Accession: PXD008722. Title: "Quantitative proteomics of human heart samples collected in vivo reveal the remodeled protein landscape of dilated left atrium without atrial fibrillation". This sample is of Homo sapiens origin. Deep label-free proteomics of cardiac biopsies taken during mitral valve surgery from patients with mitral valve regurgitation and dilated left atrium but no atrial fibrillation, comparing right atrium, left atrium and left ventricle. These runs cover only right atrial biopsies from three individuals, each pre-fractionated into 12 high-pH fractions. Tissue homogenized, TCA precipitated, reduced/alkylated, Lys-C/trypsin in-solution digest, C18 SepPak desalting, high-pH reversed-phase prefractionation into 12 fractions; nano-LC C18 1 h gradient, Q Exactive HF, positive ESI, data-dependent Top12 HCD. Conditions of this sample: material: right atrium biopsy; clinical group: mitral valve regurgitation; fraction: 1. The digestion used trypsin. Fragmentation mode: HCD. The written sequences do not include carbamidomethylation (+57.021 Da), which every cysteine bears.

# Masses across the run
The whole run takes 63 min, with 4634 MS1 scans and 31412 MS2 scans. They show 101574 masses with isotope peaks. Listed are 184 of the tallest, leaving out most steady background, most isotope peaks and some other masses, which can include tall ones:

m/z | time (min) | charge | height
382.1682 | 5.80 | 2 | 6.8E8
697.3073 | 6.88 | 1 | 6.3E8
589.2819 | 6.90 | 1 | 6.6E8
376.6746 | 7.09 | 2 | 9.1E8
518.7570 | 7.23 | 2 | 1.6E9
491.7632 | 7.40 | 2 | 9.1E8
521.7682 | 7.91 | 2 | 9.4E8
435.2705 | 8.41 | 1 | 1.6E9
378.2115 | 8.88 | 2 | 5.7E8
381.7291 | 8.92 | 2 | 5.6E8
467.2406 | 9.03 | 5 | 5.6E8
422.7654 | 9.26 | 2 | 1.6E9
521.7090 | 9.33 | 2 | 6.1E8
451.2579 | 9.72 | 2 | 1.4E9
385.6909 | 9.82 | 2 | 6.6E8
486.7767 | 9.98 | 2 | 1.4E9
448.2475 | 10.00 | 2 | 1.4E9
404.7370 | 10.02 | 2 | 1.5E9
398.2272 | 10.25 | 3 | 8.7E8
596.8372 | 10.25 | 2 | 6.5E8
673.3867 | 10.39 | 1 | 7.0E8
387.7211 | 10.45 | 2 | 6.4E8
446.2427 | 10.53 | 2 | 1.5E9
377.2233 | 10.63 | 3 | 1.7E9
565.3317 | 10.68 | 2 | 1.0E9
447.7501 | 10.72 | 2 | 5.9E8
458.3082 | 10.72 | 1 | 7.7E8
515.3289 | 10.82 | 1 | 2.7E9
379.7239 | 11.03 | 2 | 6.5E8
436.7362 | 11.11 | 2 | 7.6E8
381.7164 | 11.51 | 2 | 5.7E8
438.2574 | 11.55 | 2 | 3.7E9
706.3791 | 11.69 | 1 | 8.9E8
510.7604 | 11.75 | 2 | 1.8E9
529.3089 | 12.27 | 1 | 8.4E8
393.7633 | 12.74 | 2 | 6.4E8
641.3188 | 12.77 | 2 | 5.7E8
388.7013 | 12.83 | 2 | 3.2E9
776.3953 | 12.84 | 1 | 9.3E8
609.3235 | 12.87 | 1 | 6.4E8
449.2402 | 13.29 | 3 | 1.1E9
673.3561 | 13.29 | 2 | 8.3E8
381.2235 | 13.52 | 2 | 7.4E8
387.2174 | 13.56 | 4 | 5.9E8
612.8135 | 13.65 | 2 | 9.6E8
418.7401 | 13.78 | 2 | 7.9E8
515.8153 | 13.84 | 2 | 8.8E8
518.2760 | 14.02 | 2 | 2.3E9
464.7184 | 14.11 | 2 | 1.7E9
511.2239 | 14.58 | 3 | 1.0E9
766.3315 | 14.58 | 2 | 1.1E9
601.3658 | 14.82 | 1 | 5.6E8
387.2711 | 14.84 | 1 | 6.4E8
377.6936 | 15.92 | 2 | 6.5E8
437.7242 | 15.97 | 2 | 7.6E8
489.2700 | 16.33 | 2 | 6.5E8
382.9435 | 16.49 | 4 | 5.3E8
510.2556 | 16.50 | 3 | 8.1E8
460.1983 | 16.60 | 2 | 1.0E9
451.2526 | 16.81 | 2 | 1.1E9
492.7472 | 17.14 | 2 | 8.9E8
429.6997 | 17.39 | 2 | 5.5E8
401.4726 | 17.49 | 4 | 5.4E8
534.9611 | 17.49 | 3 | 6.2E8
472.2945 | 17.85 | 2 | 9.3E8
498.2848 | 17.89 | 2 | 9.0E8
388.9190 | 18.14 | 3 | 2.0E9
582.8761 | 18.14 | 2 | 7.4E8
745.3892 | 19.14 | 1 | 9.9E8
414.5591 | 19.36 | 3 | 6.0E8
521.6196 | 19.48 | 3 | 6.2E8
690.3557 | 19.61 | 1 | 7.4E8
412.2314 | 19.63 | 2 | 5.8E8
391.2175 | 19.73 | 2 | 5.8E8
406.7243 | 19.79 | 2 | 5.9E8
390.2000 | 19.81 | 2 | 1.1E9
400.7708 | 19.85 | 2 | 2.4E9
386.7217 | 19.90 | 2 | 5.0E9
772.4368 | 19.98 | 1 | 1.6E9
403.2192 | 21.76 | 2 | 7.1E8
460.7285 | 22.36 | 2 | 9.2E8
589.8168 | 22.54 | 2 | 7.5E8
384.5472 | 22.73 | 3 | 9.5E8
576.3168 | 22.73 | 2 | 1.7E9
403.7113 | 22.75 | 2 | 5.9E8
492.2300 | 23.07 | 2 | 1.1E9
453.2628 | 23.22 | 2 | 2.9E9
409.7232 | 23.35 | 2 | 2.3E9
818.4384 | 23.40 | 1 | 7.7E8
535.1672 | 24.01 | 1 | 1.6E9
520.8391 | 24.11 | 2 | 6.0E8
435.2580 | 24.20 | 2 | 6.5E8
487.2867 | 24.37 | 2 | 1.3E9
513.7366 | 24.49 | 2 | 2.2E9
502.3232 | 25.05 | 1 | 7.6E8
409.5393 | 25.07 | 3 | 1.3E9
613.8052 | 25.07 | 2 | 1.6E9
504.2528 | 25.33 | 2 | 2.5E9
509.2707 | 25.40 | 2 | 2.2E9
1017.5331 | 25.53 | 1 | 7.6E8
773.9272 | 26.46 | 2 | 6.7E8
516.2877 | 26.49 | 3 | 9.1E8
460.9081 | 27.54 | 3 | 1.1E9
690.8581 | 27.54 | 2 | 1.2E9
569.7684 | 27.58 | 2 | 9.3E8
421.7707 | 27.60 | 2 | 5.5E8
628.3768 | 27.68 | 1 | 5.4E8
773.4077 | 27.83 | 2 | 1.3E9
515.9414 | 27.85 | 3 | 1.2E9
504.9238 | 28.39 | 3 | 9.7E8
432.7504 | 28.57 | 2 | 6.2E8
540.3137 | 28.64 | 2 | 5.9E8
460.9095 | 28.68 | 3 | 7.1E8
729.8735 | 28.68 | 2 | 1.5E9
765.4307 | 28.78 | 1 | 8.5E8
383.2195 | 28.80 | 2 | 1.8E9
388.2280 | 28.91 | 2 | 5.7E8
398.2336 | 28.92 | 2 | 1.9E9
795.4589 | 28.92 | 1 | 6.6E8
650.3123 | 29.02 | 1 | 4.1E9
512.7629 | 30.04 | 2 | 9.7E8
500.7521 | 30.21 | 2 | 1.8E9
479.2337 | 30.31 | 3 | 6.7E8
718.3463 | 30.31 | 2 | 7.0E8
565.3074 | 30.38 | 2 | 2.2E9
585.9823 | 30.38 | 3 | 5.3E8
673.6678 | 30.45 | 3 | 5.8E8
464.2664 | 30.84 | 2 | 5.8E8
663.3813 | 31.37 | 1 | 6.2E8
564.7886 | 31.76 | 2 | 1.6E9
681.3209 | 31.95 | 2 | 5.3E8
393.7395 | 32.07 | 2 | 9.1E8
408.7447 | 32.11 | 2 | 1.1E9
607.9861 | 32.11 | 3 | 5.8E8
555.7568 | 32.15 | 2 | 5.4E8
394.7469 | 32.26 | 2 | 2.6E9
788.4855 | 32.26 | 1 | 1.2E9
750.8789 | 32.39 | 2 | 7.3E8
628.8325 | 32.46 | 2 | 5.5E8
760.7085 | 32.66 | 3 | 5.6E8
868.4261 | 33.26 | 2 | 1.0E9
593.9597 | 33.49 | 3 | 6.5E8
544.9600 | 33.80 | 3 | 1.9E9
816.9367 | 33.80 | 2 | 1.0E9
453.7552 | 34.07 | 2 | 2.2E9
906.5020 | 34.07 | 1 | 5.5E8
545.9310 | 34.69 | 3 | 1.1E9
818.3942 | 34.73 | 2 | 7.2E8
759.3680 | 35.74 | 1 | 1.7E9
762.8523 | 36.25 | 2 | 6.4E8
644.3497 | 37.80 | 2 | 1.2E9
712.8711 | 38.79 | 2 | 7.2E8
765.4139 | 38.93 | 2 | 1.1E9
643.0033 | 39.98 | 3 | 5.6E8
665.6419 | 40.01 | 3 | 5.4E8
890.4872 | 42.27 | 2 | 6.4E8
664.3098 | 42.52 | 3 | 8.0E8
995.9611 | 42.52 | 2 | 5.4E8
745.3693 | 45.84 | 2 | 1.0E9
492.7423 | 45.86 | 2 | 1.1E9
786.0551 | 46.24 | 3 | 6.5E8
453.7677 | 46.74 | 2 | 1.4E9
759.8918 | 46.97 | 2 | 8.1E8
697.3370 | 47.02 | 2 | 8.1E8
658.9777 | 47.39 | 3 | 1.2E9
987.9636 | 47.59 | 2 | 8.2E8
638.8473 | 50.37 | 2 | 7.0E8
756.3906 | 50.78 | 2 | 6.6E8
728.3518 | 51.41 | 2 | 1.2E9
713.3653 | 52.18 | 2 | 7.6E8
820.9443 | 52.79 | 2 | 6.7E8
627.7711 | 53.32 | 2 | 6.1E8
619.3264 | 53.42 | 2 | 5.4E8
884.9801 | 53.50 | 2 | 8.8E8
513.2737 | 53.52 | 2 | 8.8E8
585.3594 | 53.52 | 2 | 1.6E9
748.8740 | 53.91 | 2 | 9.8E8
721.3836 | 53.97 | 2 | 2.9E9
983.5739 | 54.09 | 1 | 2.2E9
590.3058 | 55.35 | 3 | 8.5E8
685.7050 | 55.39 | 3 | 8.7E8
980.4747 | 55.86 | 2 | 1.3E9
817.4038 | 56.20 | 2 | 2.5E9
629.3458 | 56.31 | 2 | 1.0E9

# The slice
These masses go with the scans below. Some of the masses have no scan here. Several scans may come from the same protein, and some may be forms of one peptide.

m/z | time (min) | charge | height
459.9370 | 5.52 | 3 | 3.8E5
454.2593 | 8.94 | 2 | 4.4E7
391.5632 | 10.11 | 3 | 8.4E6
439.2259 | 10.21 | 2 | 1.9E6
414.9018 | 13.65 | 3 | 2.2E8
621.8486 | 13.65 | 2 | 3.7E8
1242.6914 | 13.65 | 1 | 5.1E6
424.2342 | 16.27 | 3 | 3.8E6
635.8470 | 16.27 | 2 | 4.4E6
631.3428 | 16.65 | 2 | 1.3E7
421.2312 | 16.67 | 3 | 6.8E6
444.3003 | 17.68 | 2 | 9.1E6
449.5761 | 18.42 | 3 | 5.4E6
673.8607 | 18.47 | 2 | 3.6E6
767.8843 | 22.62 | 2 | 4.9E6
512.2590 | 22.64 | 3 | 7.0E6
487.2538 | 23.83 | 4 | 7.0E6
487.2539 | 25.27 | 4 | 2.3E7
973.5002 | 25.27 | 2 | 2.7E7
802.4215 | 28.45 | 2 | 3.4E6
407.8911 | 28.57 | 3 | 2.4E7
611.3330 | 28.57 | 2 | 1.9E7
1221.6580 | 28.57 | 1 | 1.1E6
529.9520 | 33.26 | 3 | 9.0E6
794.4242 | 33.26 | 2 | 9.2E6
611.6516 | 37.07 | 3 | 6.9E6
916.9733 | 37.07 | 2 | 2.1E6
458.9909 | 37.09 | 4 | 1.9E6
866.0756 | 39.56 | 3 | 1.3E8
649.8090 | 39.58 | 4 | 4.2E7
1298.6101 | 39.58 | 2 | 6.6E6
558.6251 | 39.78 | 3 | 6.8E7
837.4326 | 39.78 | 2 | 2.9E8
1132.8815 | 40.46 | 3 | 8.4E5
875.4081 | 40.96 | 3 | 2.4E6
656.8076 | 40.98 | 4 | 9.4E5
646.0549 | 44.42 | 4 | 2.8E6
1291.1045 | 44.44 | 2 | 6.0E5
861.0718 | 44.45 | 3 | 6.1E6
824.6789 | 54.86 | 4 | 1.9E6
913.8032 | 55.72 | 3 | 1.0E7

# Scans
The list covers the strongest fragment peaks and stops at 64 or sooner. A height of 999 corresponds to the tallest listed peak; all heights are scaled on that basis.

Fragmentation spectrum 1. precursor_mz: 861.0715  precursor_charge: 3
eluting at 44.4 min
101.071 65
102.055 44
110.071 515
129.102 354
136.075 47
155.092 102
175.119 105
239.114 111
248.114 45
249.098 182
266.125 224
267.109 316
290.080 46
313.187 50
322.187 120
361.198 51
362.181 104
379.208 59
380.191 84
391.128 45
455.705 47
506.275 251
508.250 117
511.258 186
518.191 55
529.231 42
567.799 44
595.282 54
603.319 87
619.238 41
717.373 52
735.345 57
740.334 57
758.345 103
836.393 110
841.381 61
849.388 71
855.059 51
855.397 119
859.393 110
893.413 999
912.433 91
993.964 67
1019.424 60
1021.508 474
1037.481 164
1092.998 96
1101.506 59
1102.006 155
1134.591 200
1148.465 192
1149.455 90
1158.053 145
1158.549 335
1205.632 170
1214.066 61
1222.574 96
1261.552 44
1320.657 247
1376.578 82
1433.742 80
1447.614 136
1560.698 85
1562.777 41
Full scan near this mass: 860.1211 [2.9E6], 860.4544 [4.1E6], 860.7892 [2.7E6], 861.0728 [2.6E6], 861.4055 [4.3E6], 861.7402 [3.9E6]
Potential peptides:
* HQIQ[+0.9840]SYTCEIDALKGTNDSLMR: 98%
Fragment assignments: Imm-Q at 101.071; Imm-E at 102.055; Imm-H at 110.071; Imm-Y at 136.075; y1 at 175.119; b2-H2O at 248.114; b2-NH3 at 249.098; b2 at 266.125; internal CE at 290.080; b3-H2O at 361.198; b3-NH3 at 362.181; b3 at 379.208; internal TCE at 391.128; y4 at 506.275; b4 at 508.250; y9++ at 511.258; internal CEID at 518.191; y10++ at 567.799; b5 at 595.282; y11++ at 603.319; y13++ at 717.373; y6 at 735.345; b6-H2O at 740.334; b6 at 758.345; y7 at 836.393; b7-H2O at 841.381; p-NH3+++ at 855.397; b7 at 859.393; y8 at 893.413; y16++ at 912.433; y17++ at 993.964; b8 at 1019.424; y9 at 1021.508; y18++ at 1037.481; y19-H2O++ at 1092.998; y19++ at 1102.006; y10 at 1134.591; b9 at 1148.465; y20++ at 1158.549; y11 at 1205.632; y21-NH3++ at 1214.066; y21++ at 1222.574; b10 at 1261.552; y12 at 1320.657; b11 at 1376.578; y13 at 1433.742; b12 at 1447.614; b13 at 1560.698; y14 at 1562.777

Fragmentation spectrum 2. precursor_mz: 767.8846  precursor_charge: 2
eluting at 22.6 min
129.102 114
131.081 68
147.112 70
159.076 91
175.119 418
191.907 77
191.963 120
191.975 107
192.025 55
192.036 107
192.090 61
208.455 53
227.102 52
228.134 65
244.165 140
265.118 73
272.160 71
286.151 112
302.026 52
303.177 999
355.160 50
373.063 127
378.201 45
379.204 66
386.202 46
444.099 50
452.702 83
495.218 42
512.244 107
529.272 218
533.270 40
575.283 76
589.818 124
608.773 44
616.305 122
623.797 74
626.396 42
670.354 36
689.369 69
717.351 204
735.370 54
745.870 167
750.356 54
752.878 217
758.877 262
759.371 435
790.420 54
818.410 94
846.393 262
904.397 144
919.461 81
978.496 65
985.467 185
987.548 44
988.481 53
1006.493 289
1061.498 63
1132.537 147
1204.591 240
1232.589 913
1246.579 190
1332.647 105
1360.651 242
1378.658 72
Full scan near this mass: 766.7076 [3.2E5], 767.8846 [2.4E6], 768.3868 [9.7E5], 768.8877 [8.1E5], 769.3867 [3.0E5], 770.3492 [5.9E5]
Potential peptides:
* SALNFRETSPEQR: 99%
Fragment assignments: a2 at 131.081; b2 at 159.076; y1 at 175.119; internal PE at 227.102; internal LN at 228.134; a3 at 244.165; b3 at 272.160; y2-NH3 at 286.151; y2 at 303.177; internal PEQ at 355.160; b4 at 386.202; y4-NH3 at 512.244; y4 at 529.272; b5 at 533.270; y9++ at 575.283; y5 at 616.305; y10-NH3++ at 623.797; b6 at 689.369; y6 at 717.351; p-H2O++ at 758.877; p-NH3++ at 759.371; a7 at 790.420; b7 at 818.410; y7 at 846.393; b8 at 919.461; a9 at 978.496; y8-NH3 at 985.467; b9-H2O at 988.481; b9 at 1006.493; y9-NH3 at 1132.537; a11 at 1204.591; b11 at 1232.589; y10-NH3 at 1246.579; a12 at 1332.647; b12 at 1360.651

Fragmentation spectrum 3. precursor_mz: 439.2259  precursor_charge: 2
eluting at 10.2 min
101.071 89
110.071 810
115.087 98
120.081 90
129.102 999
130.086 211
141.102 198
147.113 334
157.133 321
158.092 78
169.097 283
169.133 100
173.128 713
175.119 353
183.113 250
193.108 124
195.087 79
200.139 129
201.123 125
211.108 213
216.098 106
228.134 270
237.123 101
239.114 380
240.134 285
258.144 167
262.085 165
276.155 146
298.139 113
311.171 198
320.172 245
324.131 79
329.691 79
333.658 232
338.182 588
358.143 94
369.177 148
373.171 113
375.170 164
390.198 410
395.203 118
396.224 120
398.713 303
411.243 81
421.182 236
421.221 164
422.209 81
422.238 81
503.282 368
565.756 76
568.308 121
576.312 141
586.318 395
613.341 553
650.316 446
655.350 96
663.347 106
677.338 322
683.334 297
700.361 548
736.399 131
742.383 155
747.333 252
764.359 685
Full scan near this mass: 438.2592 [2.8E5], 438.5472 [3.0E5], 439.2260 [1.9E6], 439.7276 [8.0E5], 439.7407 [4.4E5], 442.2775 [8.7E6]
Potential peptides:
* LNM[+15.9949]LNEK: 99%
Fragment assignments: y1-H2O at 129.102; y1-NH3 at 130.086; y1 at 147.113; a2 at 200.139; b2-NH3 at 211.108; b2 at 228.134; y2-H2O at 258.144; y2 at 276.155; b3-CH4SO at 311.171; b3-NH3 at 358.143; y3-NH3 at 373.171; b3 at 375.170; y3 at 390.198; y4 at 503.282; y5-CH4SO at 586.318; y5 at 650.316; y6-CH4SO at 700.361; y6-NH3 at 747.333; y6 at 764.359

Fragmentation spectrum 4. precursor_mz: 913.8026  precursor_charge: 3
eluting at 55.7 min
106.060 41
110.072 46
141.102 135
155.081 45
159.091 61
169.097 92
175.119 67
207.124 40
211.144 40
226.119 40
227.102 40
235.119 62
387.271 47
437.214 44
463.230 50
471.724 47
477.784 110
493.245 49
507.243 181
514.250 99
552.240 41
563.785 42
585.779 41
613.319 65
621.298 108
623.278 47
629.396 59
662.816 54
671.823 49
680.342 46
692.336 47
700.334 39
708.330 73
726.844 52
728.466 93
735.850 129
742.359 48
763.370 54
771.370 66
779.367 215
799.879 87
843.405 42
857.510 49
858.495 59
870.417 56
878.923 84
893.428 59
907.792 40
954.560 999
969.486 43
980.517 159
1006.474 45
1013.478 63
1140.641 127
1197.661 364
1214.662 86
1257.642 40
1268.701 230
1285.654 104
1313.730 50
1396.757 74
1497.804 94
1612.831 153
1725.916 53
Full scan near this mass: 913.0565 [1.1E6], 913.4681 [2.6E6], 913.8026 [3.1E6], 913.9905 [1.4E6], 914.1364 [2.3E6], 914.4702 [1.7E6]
Potential peptides:
* APGPGGADGVPHIDTQAGWPEVLELVR with an M+1 precursor: 98%
Fragment assignments: Imm-H at 110.072; a2 at 141.102; internal PG at 155.081; Imm-W at 159.091; b2 at 169.097; y1 at 175.119; internal PH-CO at 207.124; b3 at 226.119; internal PE at 227.102; internal PH at 235.119; y3 at 387.271; b6 at 437.214; internal PHID at 463.230; y8++ at 477.784; b12++ at 507.243; b13++ at 563.785; b14++ at 621.298; b8 at 623.278; y5 at 629.396; b15-H2O++ at 662.816; b15++ at 671.823; internal PHIDTQ at 692.336; b16-H2O++ at 726.844; y6 at 728.466; b16++ at 735.850; b17++ at 771.370; b10 at 779.367; b18++ at 799.879; y7 at 857.510; p-NH3+++ at 907.792; y8 at 954.560; y17++ at 980.517; b12 at 1013.478; y9 at 1140.641; y10 at 1197.661; y11 at 1268.701; y25++ at 1285.654; y12 at 1396.757; y13 at 1497.804; y14 at 1612.831; y15 at 1725.916

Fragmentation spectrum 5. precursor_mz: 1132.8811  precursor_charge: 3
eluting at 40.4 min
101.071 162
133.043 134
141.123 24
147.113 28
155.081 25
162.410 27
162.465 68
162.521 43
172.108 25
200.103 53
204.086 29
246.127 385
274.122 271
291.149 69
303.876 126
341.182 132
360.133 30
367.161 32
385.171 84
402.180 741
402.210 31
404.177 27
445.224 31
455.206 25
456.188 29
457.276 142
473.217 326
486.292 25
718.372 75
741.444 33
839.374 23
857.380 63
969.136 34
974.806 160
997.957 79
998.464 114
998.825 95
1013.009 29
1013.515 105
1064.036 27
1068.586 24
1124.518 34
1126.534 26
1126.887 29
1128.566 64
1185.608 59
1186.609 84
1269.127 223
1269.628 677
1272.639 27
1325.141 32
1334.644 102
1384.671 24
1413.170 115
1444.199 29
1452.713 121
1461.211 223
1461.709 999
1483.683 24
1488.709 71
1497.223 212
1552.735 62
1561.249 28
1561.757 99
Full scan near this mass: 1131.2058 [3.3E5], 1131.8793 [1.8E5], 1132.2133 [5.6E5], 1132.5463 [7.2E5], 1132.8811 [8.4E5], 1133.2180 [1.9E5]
Potential peptides:
* CLQAPGTEPGEQ[+0.9840]TPEGARELSPLQESSSPGGVK with an M+2 precursor: 70%
* CLQAPGTEPGEQTPEGARELSPLQ[+0.9840]ESSSPGGVK with an M+2 precursor: 10%
* CLQAPGTEPGEQTPEGARELSPLQESSSPGGVK with an M+3 precursor: 5%
Fragment assignments under the best match: Imm-Q at 101.071; a1 at 133.043; y1 at 147.113; internal PG at 155.081; internal QA-CO at 172.108; internal QA at 200.103; a2 at 246.127; b2 at 274.122; internal PGTE at 385.171; b3 at 402.180; a4 at 445.224; b4-H2O at 455.206; b4-NH3 at 456.188; y5 at 457.276; b4 at 473.217; y8 at 718.372; b8-H2O at 839.374; b8 at 857.380; y20++ at 1013.009; y20++ M+1 at 1013.515; p-NH3+++ at 1126.534; y12 at 1185.608; y12 M+1 at 1186.609; y25++ at 1269.628; y13 at 1272.639; y26-H2O++ at 1325.141; y27++ at 1384.671; y28++ at 1413.170; y29++ at 1461.709; y30-NH3++ at 1488.709; y30++ at 1497.223; y31-NH3++ at 1552.735; y31++ at 1561.249; y31++ M+1 at 1561.757

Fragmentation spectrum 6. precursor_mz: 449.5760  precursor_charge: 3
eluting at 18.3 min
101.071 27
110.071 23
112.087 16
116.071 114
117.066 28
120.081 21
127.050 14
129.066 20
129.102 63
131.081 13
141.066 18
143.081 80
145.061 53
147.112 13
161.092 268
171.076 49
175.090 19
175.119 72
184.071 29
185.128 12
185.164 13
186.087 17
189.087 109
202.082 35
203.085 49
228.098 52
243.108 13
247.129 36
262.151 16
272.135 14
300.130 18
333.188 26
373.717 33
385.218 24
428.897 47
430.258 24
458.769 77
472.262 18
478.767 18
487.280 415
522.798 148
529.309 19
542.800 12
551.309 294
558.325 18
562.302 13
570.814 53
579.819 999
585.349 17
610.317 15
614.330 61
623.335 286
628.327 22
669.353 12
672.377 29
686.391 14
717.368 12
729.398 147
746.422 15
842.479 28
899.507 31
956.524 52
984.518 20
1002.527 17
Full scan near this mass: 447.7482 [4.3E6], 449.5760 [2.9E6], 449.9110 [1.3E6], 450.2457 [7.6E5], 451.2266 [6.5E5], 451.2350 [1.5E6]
Potential peptides:
* TSGGAGGLGSLRASR: 99%
Fragment assignments: internal GA-CO at 101.071; Imm-R-NH3 at 112.087; internal SG-CO at 117.066; internal SG-H2O at 127.050; internal GA at 129.066; internal SG at 145.061; a2 at 161.092; b2-H2O at 171.076; y1 at 175.119; internal SGG-H2O at 184.071; internal GGA at 186.087; b2 at 189.087; internal SGG at 202.082; b3-H2O at 228.098; internal GGAG at 243.108; y2 at 262.151; y3 at 333.188; y7++ at 373.717; y8++ at 430.258; y9++ at 458.769; y4-NH3 at 472.262; y10-NH3++ at 478.767; y10++ at 487.280; y11++ at 522.798; y12-NH3++ at 542.800; y12++ at 551.309; y13-H2O++ at 570.814; y13++ at 579.819; y5-NH3 at 585.349; y14-H2O++ at 614.330; y14++ at 623.335; y6-NH3 at 672.377; y7-NH3 at 729.398; y7 at 746.422; y8-NH3 at 842.479; y9-NH3 at 899.507; y10-NH3 at 956.524

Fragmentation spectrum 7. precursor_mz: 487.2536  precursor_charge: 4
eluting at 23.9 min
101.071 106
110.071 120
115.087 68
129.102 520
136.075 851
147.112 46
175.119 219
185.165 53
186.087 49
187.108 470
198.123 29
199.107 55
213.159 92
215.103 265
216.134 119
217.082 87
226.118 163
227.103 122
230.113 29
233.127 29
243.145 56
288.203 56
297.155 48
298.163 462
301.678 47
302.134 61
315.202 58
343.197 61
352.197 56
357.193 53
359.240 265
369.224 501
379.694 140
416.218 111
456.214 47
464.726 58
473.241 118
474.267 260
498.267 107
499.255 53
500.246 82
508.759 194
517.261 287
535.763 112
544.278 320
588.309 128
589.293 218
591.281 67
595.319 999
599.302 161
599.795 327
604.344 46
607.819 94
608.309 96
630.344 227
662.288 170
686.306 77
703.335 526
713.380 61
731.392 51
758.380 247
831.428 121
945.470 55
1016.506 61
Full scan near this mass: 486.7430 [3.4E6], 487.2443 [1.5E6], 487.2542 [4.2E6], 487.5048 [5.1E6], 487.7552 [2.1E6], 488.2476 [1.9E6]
Potential peptides:
* SKVSDLTQAANKNN[+0.9840]DALR: 50%
* SKVSDLTQAANKN[+0.9840]NDALR: 45%
Fragment assignments under the best match: Imm-Q at 101.071; y1 at 175.119; internal AN at 186.087; internal VS at 187.108; b2-H2O at 198.123; b2-NH3 at 199.107; b2 at 216.134; internal TQ at 230.113; internal NK at 243.145; y2 at 288.203; internal VSD at 302.134; b3 at 315.202; internal LTQ at 343.197; b7-H2O++ at 357.193; y3 at 359.240; y7++ at 416.218; y8-NH3++ at 464.726; y8++ at 473.241; y4 at 474.267; b5-H2O at 499.255; y9-NH3++ at 500.246; y9++ at 508.759; b5 at 517.261; y10-NH3++ at 535.763; y10++ at 544.278; y5 at 589.293; y11-H2O++ at 599.302; y11-NH3++ at 599.795; y11++ at 608.309; b6 at 630.344; y6-NH3 at 686.306; y6 at 703.335; b7-H2O at 713.380; b7 at 731.392; y7 at 831.428; y8 at 945.470; y9 at 1016.506

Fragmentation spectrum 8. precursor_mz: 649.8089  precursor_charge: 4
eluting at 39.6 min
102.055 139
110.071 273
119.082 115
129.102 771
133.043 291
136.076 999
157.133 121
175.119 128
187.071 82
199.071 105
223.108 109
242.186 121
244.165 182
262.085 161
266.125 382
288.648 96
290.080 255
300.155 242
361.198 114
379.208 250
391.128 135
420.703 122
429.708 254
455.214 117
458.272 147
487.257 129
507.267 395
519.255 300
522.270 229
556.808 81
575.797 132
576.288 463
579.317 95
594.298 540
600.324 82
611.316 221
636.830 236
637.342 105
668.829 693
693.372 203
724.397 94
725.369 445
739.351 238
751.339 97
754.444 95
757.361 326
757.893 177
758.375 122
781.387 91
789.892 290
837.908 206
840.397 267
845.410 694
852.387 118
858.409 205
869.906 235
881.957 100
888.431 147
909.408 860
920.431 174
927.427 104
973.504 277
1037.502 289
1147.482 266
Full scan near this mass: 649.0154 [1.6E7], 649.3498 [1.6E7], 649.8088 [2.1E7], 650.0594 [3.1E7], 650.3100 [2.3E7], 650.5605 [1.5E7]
Compared with scan 1, the neutral mass is about 15.01 Da heavier. Shared peaks include scan 1's b2, b3 and y1.
Potential peptides:
* HQIQSYTCEIDALKGTNDSLM[+15.9949]R: 99%
Fragment assignments: Imm-E at 102.055; Imm-H at 110.071; Imm-C(cam) at 133.043; Imm-Y at 136.076; y1 at 175.119; internal DA at 187.071; internal LK at 242.186; internal TC at 262.085; b2 at 266.125; b5-H2O++ at 288.648; internal CE at 290.080; internal IDA at 300.155; b3-H2O at 361.198; b3 at 379.208; internal TCE at 391.128; b7-H2O++ at 420.703; b7++ at 429.708; y4-CH4SO at 458.272; y9-CH4SO++ at 487.257; b4 at 507.267; y9++ at 519.255; y4 at 522.270; y10++ at 575.797; b5-H2O at 576.288; y11-CH4SO++ at 579.317; b5 at 594.298; y11++ at 611.316; y12-CH4SO++ at 636.830; y12++ at 668.829; y13-CH4SO++ at 693.372; y13++ at 725.369; b6-H2O at 739.351; y6 at 751.339; b6 at 757.361; y14-CH4SO++ at 757.893; y14++ at 789.892; y15-CH4SO++ at 837.908; b7-H2O at 840.397; y8-CH4SO at 845.410; y7 at 852.387; b7 at 858.409; y15++ at 869.906; y16-CH4SO++ at 888.431; y8 at 909.408; y16++ at 920.431; y9-CH4SO at 973.504; y9 at 1037.502; b9 at 1147.482

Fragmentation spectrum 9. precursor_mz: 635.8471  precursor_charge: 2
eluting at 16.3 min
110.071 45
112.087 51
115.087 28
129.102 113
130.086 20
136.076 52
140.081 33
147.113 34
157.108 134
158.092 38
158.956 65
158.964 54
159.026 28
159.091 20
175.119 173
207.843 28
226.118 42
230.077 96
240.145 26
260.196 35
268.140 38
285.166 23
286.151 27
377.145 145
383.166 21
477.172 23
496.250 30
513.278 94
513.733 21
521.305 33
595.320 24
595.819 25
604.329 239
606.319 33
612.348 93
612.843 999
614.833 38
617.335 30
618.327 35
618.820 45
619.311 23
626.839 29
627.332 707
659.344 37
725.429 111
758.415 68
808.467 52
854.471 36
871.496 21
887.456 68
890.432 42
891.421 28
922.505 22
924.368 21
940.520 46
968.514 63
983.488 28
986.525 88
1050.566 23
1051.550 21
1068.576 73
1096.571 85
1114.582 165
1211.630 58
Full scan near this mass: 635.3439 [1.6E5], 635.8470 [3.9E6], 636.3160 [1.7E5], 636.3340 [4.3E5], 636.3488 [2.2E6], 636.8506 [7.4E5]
Potential peptides:
* RQVEVLT[+27.9949]NQR: 90%
Fragment assignments: Imm-R-NH3 at 112.087; y1-H2O at 157.108; y1-NH3 at 158.092; y1 at 175.119; b2-NH3 at 268.140; b2 at 285.166; y2-NH3 at 286.151; b4-NH3 at 496.250; b4 at 513.278; b5-NH3 at 595.320; b5 at 612.348; p-H2O++ at 626.839; p-NH3++ at 627.332; y5 at 659.344; b6 at 725.429; y6 at 758.415; b7 at 854.471; y7 at 887.456; a8 at 940.520; b8 at 968.514; y8 at 986.525; a9 at 1068.576; b9 at 1096.571; y9 at 1114.582

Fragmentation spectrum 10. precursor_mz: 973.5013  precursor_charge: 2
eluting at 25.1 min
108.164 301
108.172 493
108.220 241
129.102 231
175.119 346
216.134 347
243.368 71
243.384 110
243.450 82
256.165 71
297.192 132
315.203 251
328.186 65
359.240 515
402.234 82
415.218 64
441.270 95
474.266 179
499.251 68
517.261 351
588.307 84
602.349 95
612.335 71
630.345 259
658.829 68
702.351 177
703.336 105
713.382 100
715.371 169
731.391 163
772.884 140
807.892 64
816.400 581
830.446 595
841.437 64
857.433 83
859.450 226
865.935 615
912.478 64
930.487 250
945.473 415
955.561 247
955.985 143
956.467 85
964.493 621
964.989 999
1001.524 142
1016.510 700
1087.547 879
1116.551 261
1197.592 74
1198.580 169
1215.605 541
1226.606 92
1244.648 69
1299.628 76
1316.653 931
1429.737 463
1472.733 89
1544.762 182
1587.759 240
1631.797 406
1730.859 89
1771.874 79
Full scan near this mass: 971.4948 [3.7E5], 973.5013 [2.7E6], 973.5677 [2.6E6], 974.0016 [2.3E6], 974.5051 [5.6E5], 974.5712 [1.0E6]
Potential peptides:
* SKVSDLTQAAN[+0.9840]KNNDALR: 99%
Fragment assignments: y1 at 175.119; b2 at 216.134; b3-H2O at 297.192; b3 at 315.203; y3 at 359.240; b4 at 402.234; internal VSDL at 415.218; y4 at 474.266; b5-H2O at 499.251; b5 at 517.261; y5 at 588.307; a6 at 602.349; b6-H2O at 612.335; b6 at 630.345; y12++ at 658.829; y6 at 702.351; b7-H2O at 713.382; y13++ at 715.371; b7 at 731.391; y14++ at 772.884; y15-NH3++ at 807.892; y15++ at 816.400; y7 at 830.446; b8-H2O at 841.437; b8 at 859.450; y16++ at 865.935; b9-H2O at 912.478; b9 at 930.487; y8 at 945.473; p-H2O++ at 964.493; p-NH3++ at 964.989; b10 at 1001.524; y9 at 1016.510; y10 at 1087.547; b11 at 1116.551; y11-H2O at 1197.592; y11-NH3 at 1198.580; y11 at 1215.605; b12 at 1244.648; y12-NH3 at 1299.628; y12 at 1316.653; y13 at 1429.737; b14 at 1472.733; y14 at 1544.762; b15 at 1587.759; y15 at 1631.797; y16 at 1730.859; b17 at 1771.874

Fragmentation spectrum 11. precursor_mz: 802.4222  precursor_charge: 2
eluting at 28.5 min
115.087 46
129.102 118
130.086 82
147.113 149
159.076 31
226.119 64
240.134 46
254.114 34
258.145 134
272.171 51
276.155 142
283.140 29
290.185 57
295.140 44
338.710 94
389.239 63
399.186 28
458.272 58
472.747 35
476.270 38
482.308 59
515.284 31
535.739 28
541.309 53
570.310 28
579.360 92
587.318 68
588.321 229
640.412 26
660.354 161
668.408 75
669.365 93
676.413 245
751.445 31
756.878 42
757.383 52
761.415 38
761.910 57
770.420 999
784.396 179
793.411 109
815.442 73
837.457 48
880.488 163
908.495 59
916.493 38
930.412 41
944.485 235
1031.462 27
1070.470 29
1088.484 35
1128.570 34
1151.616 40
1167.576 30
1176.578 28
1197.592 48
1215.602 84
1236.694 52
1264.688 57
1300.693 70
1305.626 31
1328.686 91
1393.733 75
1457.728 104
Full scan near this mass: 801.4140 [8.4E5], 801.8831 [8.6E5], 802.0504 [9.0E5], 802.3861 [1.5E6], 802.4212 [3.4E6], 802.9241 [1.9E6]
Potential peptides:
* RITSPLM[+15.9949]EPSSIEK: 99%
Fragment assignments: y1-H2O at 129.102; y1-NH3 at 130.086; y1 at 147.113; y2-H2O at 258.145; y2 at 276.155; y3 at 389.239; b4 at 458.272; b8++ at 472.747; y4 at 476.270; a6 at 640.412; y6 at 660.354; b6 at 668.408; b7-CH4SO at 751.445; p-CH4SO++ at 770.420; p-H2O++ at 793.411; b7 at 815.442; b8-CH4SO at 880.488; a8 at 916.493; b8 at 944.485; b10 at 1128.570; b11-H2O at 1197.592; b11 at 1215.602; b12-CH4SO at 1264.688; a12 at 1300.693; b12 at 1328.686; b13-CH4SO at 1393.733; b13 at 1457.728

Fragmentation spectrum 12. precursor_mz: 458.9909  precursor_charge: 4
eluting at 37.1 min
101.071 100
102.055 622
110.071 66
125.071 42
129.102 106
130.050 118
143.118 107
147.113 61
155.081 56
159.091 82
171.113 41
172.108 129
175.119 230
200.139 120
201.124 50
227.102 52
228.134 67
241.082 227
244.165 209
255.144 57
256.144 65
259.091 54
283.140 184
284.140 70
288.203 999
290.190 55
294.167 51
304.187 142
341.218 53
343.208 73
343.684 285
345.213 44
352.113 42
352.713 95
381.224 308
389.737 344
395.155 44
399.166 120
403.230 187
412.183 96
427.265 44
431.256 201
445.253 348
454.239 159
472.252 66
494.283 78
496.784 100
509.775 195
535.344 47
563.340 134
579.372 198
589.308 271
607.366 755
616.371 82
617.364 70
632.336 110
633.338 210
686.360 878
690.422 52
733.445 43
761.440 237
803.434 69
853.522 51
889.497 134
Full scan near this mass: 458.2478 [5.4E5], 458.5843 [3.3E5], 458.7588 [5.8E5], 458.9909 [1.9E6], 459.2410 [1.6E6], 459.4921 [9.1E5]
Potential peptides:
* HRVTLPGQEEPWDIR: 99%
Fragment assignments: Imm-Q at 101.071; Imm-E at 102.055; Imm-H at 110.071; internal PG at 155.081; Imm-W at 159.091; y1 at 175.119; internal VT at 201.124; internal EP at 227.102; internal EE-H2O at 241.082; internal PW-CO at 256.144; internal EE at 259.091; internal PGQ at 283.140; internal PW at 284.140; y2 at 288.203; b2 at 294.167; b5++ at 304.187; y5++ at 343.684; b6++ at 352.713; b7++ at 381.224; internal PWD at 399.166; y3 at 403.230; internal PGQE at 412.183; b8++ at 445.253; b4 at 494.283; b9++ at 509.775; a5 at 579.372; y4 at 589.308; b5 at 607.366; y5 at 686.360; a7 at 733.445; b7 at 761.440; b8 at 889.497

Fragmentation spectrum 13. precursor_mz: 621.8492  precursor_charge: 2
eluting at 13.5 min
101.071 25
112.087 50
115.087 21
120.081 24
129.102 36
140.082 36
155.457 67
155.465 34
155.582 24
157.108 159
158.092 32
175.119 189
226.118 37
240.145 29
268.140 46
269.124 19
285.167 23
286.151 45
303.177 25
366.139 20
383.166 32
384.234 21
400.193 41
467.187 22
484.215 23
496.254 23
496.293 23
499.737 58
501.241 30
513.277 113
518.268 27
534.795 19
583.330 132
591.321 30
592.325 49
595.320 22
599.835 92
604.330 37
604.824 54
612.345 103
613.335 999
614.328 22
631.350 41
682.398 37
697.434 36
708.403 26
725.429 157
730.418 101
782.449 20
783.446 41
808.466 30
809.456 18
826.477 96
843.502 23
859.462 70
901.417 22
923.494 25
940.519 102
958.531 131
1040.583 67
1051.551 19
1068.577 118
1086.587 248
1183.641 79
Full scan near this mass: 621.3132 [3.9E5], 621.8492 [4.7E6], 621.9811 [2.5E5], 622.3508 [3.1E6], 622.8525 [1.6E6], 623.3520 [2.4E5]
Relative to scan 9, this peptide measures about 28.00 Da lighter. Recurring here: that scan's b2, b4, b5, b6 and y1. Shifted by that mass: that scan's b7 to 826.477, b8 to 940.519, b9 to 1068.577, y5 to 631.350, y6 to 730.418.
Potential peptides:
* RQVEVLTNQR: 99%
Fragment assignments: Imm-Q at 101.071; Imm-R-NH3 at 112.087; y1-H2O at 157.108; y1-NH3 at 158.092; y1 at 175.119; b2-NH3 at 268.140; b2 at 285.167; y2-NH3 at 286.151; y2 at 303.177; b3 at 384.234; y3-NH3 at 400.193; b4-NH3 at 496.254; y4-NH3 at 501.241; b4 at 513.277; y4 at 518.268; b9++ at 534.795; b5-NH3 at 595.320; b5 at 612.345; p-NH3++ at 613.335; y5-NH3 at 614.328; y5 at 631.350; a6 at 697.434; b6-NH3 at 708.403; b6 at 725.429; y6 at 730.418; b7-H2O at 808.466; b7-NH3 at 809.456; b7 at 826.477; y7 at 859.462; b8-NH3 at 923.494; b8 at 940.519; y8 at 958.531; a9 at 1040.583; b9-NH3 at 1051.551; b9 at 1068.577; y9 at 1086.587

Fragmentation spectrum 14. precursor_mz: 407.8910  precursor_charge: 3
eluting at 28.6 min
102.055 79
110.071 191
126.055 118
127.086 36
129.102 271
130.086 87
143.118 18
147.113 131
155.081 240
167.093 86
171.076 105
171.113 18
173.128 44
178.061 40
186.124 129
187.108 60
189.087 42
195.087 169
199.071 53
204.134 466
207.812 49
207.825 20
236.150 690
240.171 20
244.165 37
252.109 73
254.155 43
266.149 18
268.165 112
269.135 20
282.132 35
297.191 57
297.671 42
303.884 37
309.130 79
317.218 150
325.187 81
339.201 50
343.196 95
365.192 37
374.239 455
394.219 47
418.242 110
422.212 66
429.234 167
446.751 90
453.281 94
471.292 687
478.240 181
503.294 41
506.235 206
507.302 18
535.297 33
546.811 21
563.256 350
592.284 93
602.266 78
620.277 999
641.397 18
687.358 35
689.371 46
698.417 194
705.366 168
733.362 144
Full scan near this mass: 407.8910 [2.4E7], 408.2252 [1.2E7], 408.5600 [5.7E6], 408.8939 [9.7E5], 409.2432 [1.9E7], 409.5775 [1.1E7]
Potential peptides:
* ESLGHGGLPGLGK: 99%
Fragment assignments: a1 at 102.055; Imm-H at 110.071; internal PG-CO at 127.086; y1-H2O at 129.102; y1-NH3 at 130.086; internal LG-CO at 143.118; y1 at 147.113; internal PG at 155.081; internal GH-CO at 167.093; internal LG at 171.113; y2-H2O at 186.124; y2-NH3 at 187.108; a2 at 189.087; internal GH at 195.087; b2-H2O at 199.071; y2 at 204.134; y5++ at 236.150; internal GHG at 252.109; internal GLP at 268.165; b6-H2O++ at 282.132; internal GHGG at 309.130; y3 at 317.218; internal GGLP at 325.187; internal LGHG at 365.192; y4 at 374.239; y9++ at 418.242; y10++ at 446.751; y5 at 471.292; y11++ at 503.294; b5-H2O at 506.235; y12++ at 546.811; b6-H2O at 563.256; b7-H2O at 620.277; y7 at 641.397; y8 at 698.417; b8-H2O at 733.362

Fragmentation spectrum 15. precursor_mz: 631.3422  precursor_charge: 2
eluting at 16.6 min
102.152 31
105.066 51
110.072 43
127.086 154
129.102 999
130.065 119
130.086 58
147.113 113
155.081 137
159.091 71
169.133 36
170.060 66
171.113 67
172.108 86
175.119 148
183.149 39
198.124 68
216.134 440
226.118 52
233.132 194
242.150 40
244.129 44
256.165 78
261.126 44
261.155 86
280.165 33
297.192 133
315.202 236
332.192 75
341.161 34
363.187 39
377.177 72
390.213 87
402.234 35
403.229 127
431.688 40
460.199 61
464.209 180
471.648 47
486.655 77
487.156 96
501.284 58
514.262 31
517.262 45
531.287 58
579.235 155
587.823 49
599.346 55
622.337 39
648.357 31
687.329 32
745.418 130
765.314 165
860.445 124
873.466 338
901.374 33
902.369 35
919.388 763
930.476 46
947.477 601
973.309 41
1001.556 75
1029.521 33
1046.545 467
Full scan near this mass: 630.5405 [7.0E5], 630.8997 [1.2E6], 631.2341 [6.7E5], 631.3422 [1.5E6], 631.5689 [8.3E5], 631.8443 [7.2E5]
Against scan 10, this peptide measures about 684.32 Da lighter. Recurring here: scan 10's b2, b3, b4 and b5. Shifted by that mass: scan 10's y8 to 261.155 (y2 here), y9 to 332.192 (y3 here), y10 to 403.229 (y4 here), y11 to 531.287 (y5 here), y13 to 745.418 (y7 here).
Potential peptides:
* SKVSDLTQAANK: 99%
Fragment assignments: y1-H2O at 129.102; y1-NH3 at 130.086; y1 at 147.113; b2-H2O at 198.124; b2 at 216.134; y2-NH3 at 244.129; y2 at 261.155; b3-H2O at 297.192; b3 at 315.202; y3 at 332.192; b4 at 402.234; y4 at 403.229; y5-NH3 at 514.262; b5 at 517.262; y5 at 531.287; y11++ at 587.823; p-H2O++ at 622.337; y7 at 745.418; y8 at 860.445; y9 at 947.477; y10-NH3 at 1029.521; y10 at 1046.545

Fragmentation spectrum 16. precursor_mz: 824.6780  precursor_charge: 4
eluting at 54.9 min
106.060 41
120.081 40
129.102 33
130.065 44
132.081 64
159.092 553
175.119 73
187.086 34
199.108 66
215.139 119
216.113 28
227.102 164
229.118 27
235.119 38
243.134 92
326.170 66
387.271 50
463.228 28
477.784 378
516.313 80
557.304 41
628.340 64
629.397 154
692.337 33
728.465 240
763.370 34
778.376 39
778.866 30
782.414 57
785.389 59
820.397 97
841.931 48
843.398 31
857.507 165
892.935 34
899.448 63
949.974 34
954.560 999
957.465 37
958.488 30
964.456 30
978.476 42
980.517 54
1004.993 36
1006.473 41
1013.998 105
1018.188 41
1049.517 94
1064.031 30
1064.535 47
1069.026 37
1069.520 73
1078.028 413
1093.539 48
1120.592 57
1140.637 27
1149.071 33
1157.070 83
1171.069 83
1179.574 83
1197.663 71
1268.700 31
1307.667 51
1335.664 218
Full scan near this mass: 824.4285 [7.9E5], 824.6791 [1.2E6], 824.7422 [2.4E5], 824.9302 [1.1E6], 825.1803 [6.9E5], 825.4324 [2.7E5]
Potential peptides:
* LEASRAPGPGGADGVPHIDTQAGWPEVLELVR with an M+1 precursor: 99%
Fragment assignments: Imm-W at 159.092; y1 at 175.119; internal PE-CO at 199.108; a2 at 215.139; internal PE at 227.102; internal ID at 229.118; internal PH at 235.119; b2 at 243.134; internal PEV at 326.170; y3 at 387.271; internal PHID at 463.228; y8++ at 477.784; y4 at 516.313; b5 at 557.304; b6 at 628.340; y5 at 629.397; internal PHIDTQ at 692.337; y6 at 728.465; b8 at 782.414; b17++ at 785.389; b18++ at 841.931; y7 at 857.507; b19++ at 899.448; b20++ at 949.974; y8 at 954.560; y17++ at 980.517; b21-H2O++ at 1004.993; b21++ at 1013.998; y30+++ at 1018.188; b22++ at 1049.517; b23-H2O++ at 1069.026; b23-NH3++ at 1069.520; b23++ at 1078.028; y9 at 1140.637; b24++ at 1171.069; b13 at 1179.574; y10 at 1197.663; y11 at 1268.700; a15 at 1307.667; b15 at 1335.664

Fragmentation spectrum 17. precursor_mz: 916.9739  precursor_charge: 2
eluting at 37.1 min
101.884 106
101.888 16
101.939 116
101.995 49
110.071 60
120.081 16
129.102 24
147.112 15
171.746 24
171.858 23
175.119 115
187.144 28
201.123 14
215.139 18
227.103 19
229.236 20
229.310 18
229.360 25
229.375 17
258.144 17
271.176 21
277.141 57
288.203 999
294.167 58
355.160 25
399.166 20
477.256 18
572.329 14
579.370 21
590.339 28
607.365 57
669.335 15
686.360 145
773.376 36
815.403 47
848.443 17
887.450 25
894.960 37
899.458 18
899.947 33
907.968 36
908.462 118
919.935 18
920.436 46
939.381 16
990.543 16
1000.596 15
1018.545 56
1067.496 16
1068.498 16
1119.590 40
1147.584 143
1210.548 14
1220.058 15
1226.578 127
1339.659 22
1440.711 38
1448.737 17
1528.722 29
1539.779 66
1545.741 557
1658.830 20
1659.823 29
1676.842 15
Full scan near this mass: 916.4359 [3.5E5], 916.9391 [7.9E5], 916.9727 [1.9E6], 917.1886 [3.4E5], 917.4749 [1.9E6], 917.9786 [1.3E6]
Same neutral mass as scan 12, at another charge and at about the same time. Recurring here: scan 12's b2, b5, y1, y2 and y5.
Potential peptides:
* HRVTLPGQEEPWDIR: 99%
Fragment assignments: Imm-H at 110.071; y1 at 175.119; internal TL-CO at 187.144; internal VT at 201.123; internal TL at 215.139; internal EP at 227.103; y2-NH3 at 271.176; b2-NH3 at 277.141; y2 at 288.203; b2 at 294.167; internal PWD at 399.166; b4-NH3 at 477.256; a5 at 579.370; b5-NH3 at 590.339; b5 at 607.365; y5-NH3 at 669.335; y5 at 686.360; b13++ at 773.376; y6 at 815.403; y14++ at 848.443; p-H2O++ at 907.968; p-NH3++ at 908.462; a9 at 990.543; b9 at 1018.545; a10 at 1119.590; b10 at 1147.584; y10 at 1226.578; y11 at 1339.659; y12 at 1440.711; b13-NH3 at 1528.722; y13 at 1539.779; b13 at 1545.741; b14 at 1658.830; b14 M+1 at 1659.823

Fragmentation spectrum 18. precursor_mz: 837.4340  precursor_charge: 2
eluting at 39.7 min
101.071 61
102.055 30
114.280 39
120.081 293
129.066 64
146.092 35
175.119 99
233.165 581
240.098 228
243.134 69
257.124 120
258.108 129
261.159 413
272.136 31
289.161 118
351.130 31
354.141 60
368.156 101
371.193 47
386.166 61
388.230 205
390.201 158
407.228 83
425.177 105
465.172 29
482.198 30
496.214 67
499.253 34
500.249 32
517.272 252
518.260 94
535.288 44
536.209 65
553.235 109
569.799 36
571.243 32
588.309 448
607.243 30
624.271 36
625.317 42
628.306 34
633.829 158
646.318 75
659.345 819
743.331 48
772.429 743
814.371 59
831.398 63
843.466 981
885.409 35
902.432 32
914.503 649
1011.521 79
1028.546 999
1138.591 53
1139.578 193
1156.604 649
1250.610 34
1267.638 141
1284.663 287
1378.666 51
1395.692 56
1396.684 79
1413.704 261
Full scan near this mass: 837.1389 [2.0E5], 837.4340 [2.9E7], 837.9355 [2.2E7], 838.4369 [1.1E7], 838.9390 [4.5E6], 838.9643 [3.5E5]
Potential peptides:
* FLEQQNAALAAEVNR: 99%
Fragment assignments: Imm-Q at 101.071; Imm-E at 102.055; Imm-F at 120.081; y1 at 175.119; a2 at 233.165; internal EQ-H2O at 240.098; internal LE at 243.134; internal QQ at 257.124; internal EQ at 258.108; b2 at 261.159; y2-NH3 at 272.136; y2 at 289.161; internal EQQ-H2O at 368.156; internal LEQ at 371.193; internal EQQ at 386.166; y3 at 388.230; b3 at 390.201; internal LEQQ at 499.253; b4-H2O at 500.249; y4 at 517.272; b4 at 518.260; y11-H2O++ at 569.799; y5 at 588.309; b5-H2O at 628.306; y12-H2O++ at 633.829; b5 at 646.318; y6 at 659.345; b6-NH3 at 743.331; y7 at 772.429; b7-NH3 at 814.371; b7 at 831.398; y8 at 843.466; b8-NH3 at 885.409; b8 at 902.432; y9 at 914.503; y10-NH3 at 1011.521; y10 at 1028.546; y11-H2O at 1138.591; b11-H2O at 1139.578; y11 at 1156.604; y12-NH3 at 1267.638; y12 at 1284.663; y13-H2O at 1395.692; y13-NH3 at 1396.684; y13 at 1413.704

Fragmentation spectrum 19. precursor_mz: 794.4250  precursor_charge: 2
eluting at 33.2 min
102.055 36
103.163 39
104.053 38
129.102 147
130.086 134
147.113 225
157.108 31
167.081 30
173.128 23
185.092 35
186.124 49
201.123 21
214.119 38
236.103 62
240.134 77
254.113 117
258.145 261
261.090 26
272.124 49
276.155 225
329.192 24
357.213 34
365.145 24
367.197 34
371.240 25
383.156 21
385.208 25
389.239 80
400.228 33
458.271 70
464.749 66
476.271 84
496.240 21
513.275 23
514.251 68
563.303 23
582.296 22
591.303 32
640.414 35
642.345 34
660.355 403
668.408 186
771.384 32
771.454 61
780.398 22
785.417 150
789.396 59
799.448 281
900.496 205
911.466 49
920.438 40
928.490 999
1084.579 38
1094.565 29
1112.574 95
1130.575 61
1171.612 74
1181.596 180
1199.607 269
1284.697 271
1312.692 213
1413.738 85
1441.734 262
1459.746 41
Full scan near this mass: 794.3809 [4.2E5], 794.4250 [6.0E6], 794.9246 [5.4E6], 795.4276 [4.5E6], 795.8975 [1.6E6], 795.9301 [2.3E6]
Against scan 11, this peptide measures about 15.99 Da lighter. Shared peaks include scan 11's b4, b6, y1, y2, y3, y4 and y6. Moved by the same mass, divided by the ion's charge: scan 11's b7 to 799.448, b8 to 928.490, b8++ to 464.749, b10 to 1112.574, b11 to 1199.607.
Potential peptides:
* RITSPLMEPSSIEK: 99%
Fragment assignments: Imm-E at 102.055; Imm-M at 104.053; y1-H2O at 129.102; y1-NH3 at 130.086; y1 at 147.113; internal SP-H2O at 167.081; internal SI-CO at 173.128; internal SP at 185.092; internal SI at 201.123; internal PSS-H2O at 254.113; y2-H2O at 258.145; internal ME at 261.090; internal PSS at 272.124; y2 at 276.155; b3 at 371.240; internal PSSI at 385.208; y3 at 389.239; b7++ at 400.228; b4 at 458.271; b8++ at 464.749; y4 at 476.271; b9++ at 513.275; internal PSSIE at 514.251; y5 at 563.303; b11-H2O++ at 591.303; a6 at 640.414; y6-H2O at 642.345; y6 at 660.355; b6 at 668.408; y7-H2O at 771.384; a7 at 771.454; p-H2O++ at 785.417; y7 at 789.396; b7 at 799.448; a8 at 900.496; b8-NH3 at 911.466; y8 at 920.438; b8 at 928.490; a10 at 1084.579; b10-H2O at 1094.565; b10 at 1112.574; y10 at 1130.575; a11 at 1171.612; b11-H2O at 1181.596; b11 at 1199.607; a12 at 1284.697; b12 at 1312.692; y13-H2O at 1413.738; b13 at 1441.734

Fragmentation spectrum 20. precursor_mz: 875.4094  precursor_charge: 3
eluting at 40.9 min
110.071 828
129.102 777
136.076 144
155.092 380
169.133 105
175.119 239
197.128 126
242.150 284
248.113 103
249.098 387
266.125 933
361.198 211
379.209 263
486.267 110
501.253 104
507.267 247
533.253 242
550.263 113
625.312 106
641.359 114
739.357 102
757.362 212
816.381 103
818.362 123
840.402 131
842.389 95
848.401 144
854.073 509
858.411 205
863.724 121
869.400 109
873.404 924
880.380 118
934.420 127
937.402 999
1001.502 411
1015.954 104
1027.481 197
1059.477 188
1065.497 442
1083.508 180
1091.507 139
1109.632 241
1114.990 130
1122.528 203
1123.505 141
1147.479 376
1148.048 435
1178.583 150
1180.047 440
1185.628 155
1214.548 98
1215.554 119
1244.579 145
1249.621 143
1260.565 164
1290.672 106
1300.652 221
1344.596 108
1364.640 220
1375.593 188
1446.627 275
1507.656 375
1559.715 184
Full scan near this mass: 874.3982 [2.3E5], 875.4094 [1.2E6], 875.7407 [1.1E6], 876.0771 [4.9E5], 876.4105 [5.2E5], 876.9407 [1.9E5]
Relative to scan 8, the neutral mass is about 28.00 Da heavier. Shared peaks include scan 8's b2, b3, b4, b6, b7, b9 and y1. Moved by the same mass, divided by the ion's charge: scan 8's y4 to 550.263, y7 to 880.380, y8 to 937.402, y9 to 1065.497, y9++ to 533.253.
Potential peptides:
* HQIQSYTCEIDALKGTNDS[+27.9949]LM[+15.9949]R: 85%
Fragment assignments: Imm-H at 110.071; Imm-Y at 136.076; y1 at 175.119; internal QI at 242.150; b2-H2O at 248.113; b2-NH3 at 249.098; b2 at 266.125; b3-H2O at 361.198; b3 at 379.209; y4-CH4SO at 486.267; y9-CH4SO++ at 501.253; b4 at 507.267; y9++ at 533.253; y4 at 550.263; y11++ at 625.312; b6 at 757.362; y7-CH4SO at 816.381; b7-H2O at 840.402; p-CH4SO+++ at 854.073; b7 at 858.411; p-H2O+++ at 869.400; y8-CH4SO at 873.404; y7 at 880.380; y16++ at 934.420; y8 at 937.402; y9-CH4SO at 1001.502; y17++ at 1015.954; y18-CH4SO++ at 1027.481; y18++ at 1059.477; y9 at 1065.497; y19-CH4SO++ at 1091.507; y19-NH3++ at 1114.990; y19++ at 1123.505; b9 at 1147.479; y20-CH4SO++ at 1148.048; y10 at 1178.583; y20++ at 1180.047; y11-CH4SO at 1185.628; y11 at 1249.621; b10 at 1260.565; y12-CH4SO at 1300.652; y12 at 1364.640; b11 at 1375.593; b12 at 1446.627; b13 at 1559.715

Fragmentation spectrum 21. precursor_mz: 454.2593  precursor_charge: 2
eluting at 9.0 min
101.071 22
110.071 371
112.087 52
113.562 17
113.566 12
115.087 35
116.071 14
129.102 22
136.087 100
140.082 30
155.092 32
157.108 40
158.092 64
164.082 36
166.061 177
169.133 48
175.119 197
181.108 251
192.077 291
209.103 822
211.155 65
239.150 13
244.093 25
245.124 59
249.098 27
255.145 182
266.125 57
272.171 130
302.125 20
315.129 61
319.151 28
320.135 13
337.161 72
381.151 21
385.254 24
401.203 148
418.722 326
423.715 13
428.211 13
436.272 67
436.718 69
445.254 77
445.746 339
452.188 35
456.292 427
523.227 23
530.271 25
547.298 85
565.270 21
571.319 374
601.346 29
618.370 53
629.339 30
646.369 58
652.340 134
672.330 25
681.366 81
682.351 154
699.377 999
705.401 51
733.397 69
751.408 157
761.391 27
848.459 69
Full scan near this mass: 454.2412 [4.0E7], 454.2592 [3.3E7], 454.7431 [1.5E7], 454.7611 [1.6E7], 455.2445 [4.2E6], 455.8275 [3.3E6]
Potential peptides:
* RVYQVSR: 99%
Fragment assignments: Imm-Q at 101.071; Imm-R-NH3 at 112.087; y1-H2O at 157.108; y1-NH3 at 158.092; y1 at 175.119; b2-NH3 at 239.150; y2-NH3 at 245.124; p-H2O++ at 445.254; p-NH3++ at 445.746; b4-NH3 at 530.271; b4 at 547.298; a5 at 618.370; b5-NH3 at 629.339; b5 at 646.369; y5 at 652.340; a6 at 705.401; b6 at 733.397; y6 at 751.408

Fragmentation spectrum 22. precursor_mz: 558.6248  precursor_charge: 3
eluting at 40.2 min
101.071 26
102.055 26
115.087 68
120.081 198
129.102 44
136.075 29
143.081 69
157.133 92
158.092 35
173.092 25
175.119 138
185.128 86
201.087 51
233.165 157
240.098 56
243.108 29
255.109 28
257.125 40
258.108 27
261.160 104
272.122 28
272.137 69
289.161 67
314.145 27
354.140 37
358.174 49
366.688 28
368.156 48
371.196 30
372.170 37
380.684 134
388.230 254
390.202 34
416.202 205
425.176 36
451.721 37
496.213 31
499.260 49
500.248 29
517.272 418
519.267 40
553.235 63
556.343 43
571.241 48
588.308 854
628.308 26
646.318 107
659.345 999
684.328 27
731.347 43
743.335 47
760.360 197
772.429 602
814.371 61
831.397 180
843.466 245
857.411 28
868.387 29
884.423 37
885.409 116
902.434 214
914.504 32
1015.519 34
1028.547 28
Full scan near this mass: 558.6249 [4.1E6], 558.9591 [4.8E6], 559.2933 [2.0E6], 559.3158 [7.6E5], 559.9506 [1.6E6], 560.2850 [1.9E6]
Same neutral mass as scan 18, at another charge. Shared peaks include scan 18's y3, y4, y5, y6, y7, y8, y9 and y10.
Potential peptides:
* FLEQQNAALAAEVNR: 99%
Fragment assignments: Imm-Q at 101.071; Imm-E at 102.055; internal AA-CO at 115.087; Imm-F at 120.081; internal AA at 143.081; internal AL-CO at 157.133; y1-NH3 at 158.092; internal AE-CO at 173.092; y1 at 175.119; internal AL at 185.128; internal AE at 201.087; a2 at 233.165; internal EQ-H2O at 240.098; internal QN at 243.108; internal QQ at 257.125; internal EQ at 258.108; b2 at 261.160; internal AAE at 272.122; y2-NH3 at 272.137; y2 at 289.161; internal QNA at 314.145; y3 at 388.230; b3 at 390.202; y4-H2O at 499.260; b4-H2O at 500.248; y4 at 517.272; y5 at 588.308; b5-H2O at 628.308; b5 at 646.318; y6 at 659.345; b6-NH3 at 743.335; b6 at 760.360; y7 at 772.429; b7-NH3 at 814.371; b7 at 831.397; y8 at 843.466; b8-H2O at 884.423; b8-NH3 at 885.409; b8 at 902.434; y9 at 914.504; b9 at 1015.519; y10 at 1028.547

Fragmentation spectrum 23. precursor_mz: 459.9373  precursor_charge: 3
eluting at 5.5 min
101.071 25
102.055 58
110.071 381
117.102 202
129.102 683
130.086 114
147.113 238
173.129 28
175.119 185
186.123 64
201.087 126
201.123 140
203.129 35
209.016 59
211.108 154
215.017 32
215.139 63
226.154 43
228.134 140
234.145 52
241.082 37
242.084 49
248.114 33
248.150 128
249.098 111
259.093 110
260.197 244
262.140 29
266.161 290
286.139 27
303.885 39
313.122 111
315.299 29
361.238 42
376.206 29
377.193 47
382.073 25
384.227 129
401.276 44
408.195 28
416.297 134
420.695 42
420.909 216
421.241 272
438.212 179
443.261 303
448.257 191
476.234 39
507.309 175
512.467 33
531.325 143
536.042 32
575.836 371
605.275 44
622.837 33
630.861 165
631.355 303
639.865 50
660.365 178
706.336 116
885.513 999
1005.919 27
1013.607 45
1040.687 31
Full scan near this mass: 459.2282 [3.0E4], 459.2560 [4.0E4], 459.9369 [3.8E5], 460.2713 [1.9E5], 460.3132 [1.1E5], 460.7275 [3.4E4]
Potential peptides:
* VQHKPKEDKLR: 99%
Fragment assignments: Imm-Q at 101.071; Imm-E at 102.055; Imm-H at 110.071; y1 at 175.119; b2-NH3 at 211.108; internal KP at 226.154; b2 at 228.134; internal HK at 266.161; y9+++ at 384.227; y3 at 416.297; y7++ at 443.261; y8++ at 507.309; y4 at 531.325; y9++ at 575.836; y10-H2O++ at 630.861; y10-NH3++ at 631.355; y10++ at 639.865; y5 at 660.365; y7 at 885.513; y8 at 1013.607

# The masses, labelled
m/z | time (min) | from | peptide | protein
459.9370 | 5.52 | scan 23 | VQHKPKEDKLR | PLCD1
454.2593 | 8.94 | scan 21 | RVYQVSR | DES
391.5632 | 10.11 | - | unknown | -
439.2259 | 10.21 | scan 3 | LNM[+15.9949]LNEK | MYLK3
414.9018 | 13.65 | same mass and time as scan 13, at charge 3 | RQVEVLTNQR | DES
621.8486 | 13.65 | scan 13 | RQVEVLTNQR | DES
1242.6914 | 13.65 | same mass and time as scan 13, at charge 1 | RQVEVLTNQR | DES
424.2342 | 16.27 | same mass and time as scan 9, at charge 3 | RQVEVLT[+27.9949]NQR | DES
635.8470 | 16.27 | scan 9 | RQVEVLT[+27.9949]NQR | DES
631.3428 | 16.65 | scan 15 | SKVSDLTQAANK | DES
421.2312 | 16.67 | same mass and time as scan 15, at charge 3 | SKVSDLTQAANK | DES
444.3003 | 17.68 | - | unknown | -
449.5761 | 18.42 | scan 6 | TSGGAGGLGSLRASR | DES
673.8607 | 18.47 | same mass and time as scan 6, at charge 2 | TSGGAGGLGSLRASR | DES
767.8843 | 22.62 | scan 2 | SALNFRETSPEQR | DES
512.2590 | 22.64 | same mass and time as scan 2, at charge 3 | SALNFRETSPEQR | DES
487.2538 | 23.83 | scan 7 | SKVSDLTQAANKNN[+0.9840]DALR (site uncertain) | DES
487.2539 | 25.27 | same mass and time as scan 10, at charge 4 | SKVSDLTQAAN[+0.9840]KNNDALR | DES
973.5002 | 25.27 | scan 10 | SKVSDLTQAAN[+0.9840]KNNDALR | DES
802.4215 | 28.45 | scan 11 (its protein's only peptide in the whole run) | RITSPLM[+15.9949]EPSSIEK | PSMA5 (rests on one peptide)
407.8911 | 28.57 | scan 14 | ESLGHGGLPGLGK | MYLK3
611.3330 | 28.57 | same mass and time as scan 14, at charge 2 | ESLGHGGLPGLGK | MYLK3
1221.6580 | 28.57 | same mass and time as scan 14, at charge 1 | ESLGHGGLPGLGK | MYLK3
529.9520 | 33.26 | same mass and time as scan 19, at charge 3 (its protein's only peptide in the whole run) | RITSPLMEPSSIEK | PSMA5 (rests on one peptide)
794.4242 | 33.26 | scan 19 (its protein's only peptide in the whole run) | RITSPLMEPSSIEK | PSMA5 (rests on one peptide)
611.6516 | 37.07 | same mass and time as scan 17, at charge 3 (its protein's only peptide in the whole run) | HRVTLPGQEEPWDIR | URM1 (rests on one peptide)
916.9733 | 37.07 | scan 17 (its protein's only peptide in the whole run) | HRVTLPGQEEPWDIR | URM1 (rests on one peptide)
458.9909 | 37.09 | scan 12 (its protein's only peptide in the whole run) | HRVTLPGQEEPWDIR | URM1 (rests on one peptide)
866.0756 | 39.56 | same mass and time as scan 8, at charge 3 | HQIQSYTCEIDALKGTNDSLM[+15.9949]R | DES
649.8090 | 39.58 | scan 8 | HQIQSYTCEIDALKGTNDSLM[+15.9949]R | DES
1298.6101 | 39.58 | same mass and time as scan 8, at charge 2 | HQIQSYTCEIDALKGTNDSLM[+15.9949]R | DES
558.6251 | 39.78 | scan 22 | FLEQQNAALAAEVNR | DES
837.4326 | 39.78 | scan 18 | FLEQQNAALAAEVNR | DES
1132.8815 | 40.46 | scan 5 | CLQAPGTEPGEQ[+0.9840]TPEGARELSPLQESSSPGGVK with an M+2 precursor (uncertain) | MYLK3
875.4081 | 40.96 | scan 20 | HQIQSYTCEIDALKGTNDS[+27.9949]LM[+15.9949]R | DES
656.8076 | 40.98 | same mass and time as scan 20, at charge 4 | HQIQSYTCEIDALKGTNDS[+27.9949]LM[+15.9949]R | DES
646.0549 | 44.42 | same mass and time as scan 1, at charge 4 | HQIQ[+0.9840]SYTCEIDALKGTNDSLMR | DES
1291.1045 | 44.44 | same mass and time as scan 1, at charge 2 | HQIQ[+0.9840]SYTCEIDALKGTNDSLMR | DES
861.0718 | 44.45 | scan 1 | HQIQ[+0.9840]SYTCEIDALKGTNDSLMR | DES
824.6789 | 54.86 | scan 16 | LEASRAPGPGGADGVPHIDTQAGWPEVLELVR with an M+1 precursor | MYLK3
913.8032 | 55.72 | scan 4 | APGPGGADGVPHIDTQAGWPEVLELVR with an M+1 precursor | MYLK3

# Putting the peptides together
- Scans 1, 2, 6, 7, 8, 9, 10, 13, 15, 18, 20, 21 and 22: 8 peptides of Desmin (DES, P17661). These scans cover residues 52-73, 128-142, 164-173, 298-315, 326-347 and 424-436 of its 470 residues.
- Scans 3, 4, 5, 14 and 16: 5 peptides of Myosin light chain kinase 3 (MYLK3, Q32MK0). These scans cover residues 7-19, 29-35, 67-98 and 381-413 of its 819 residues.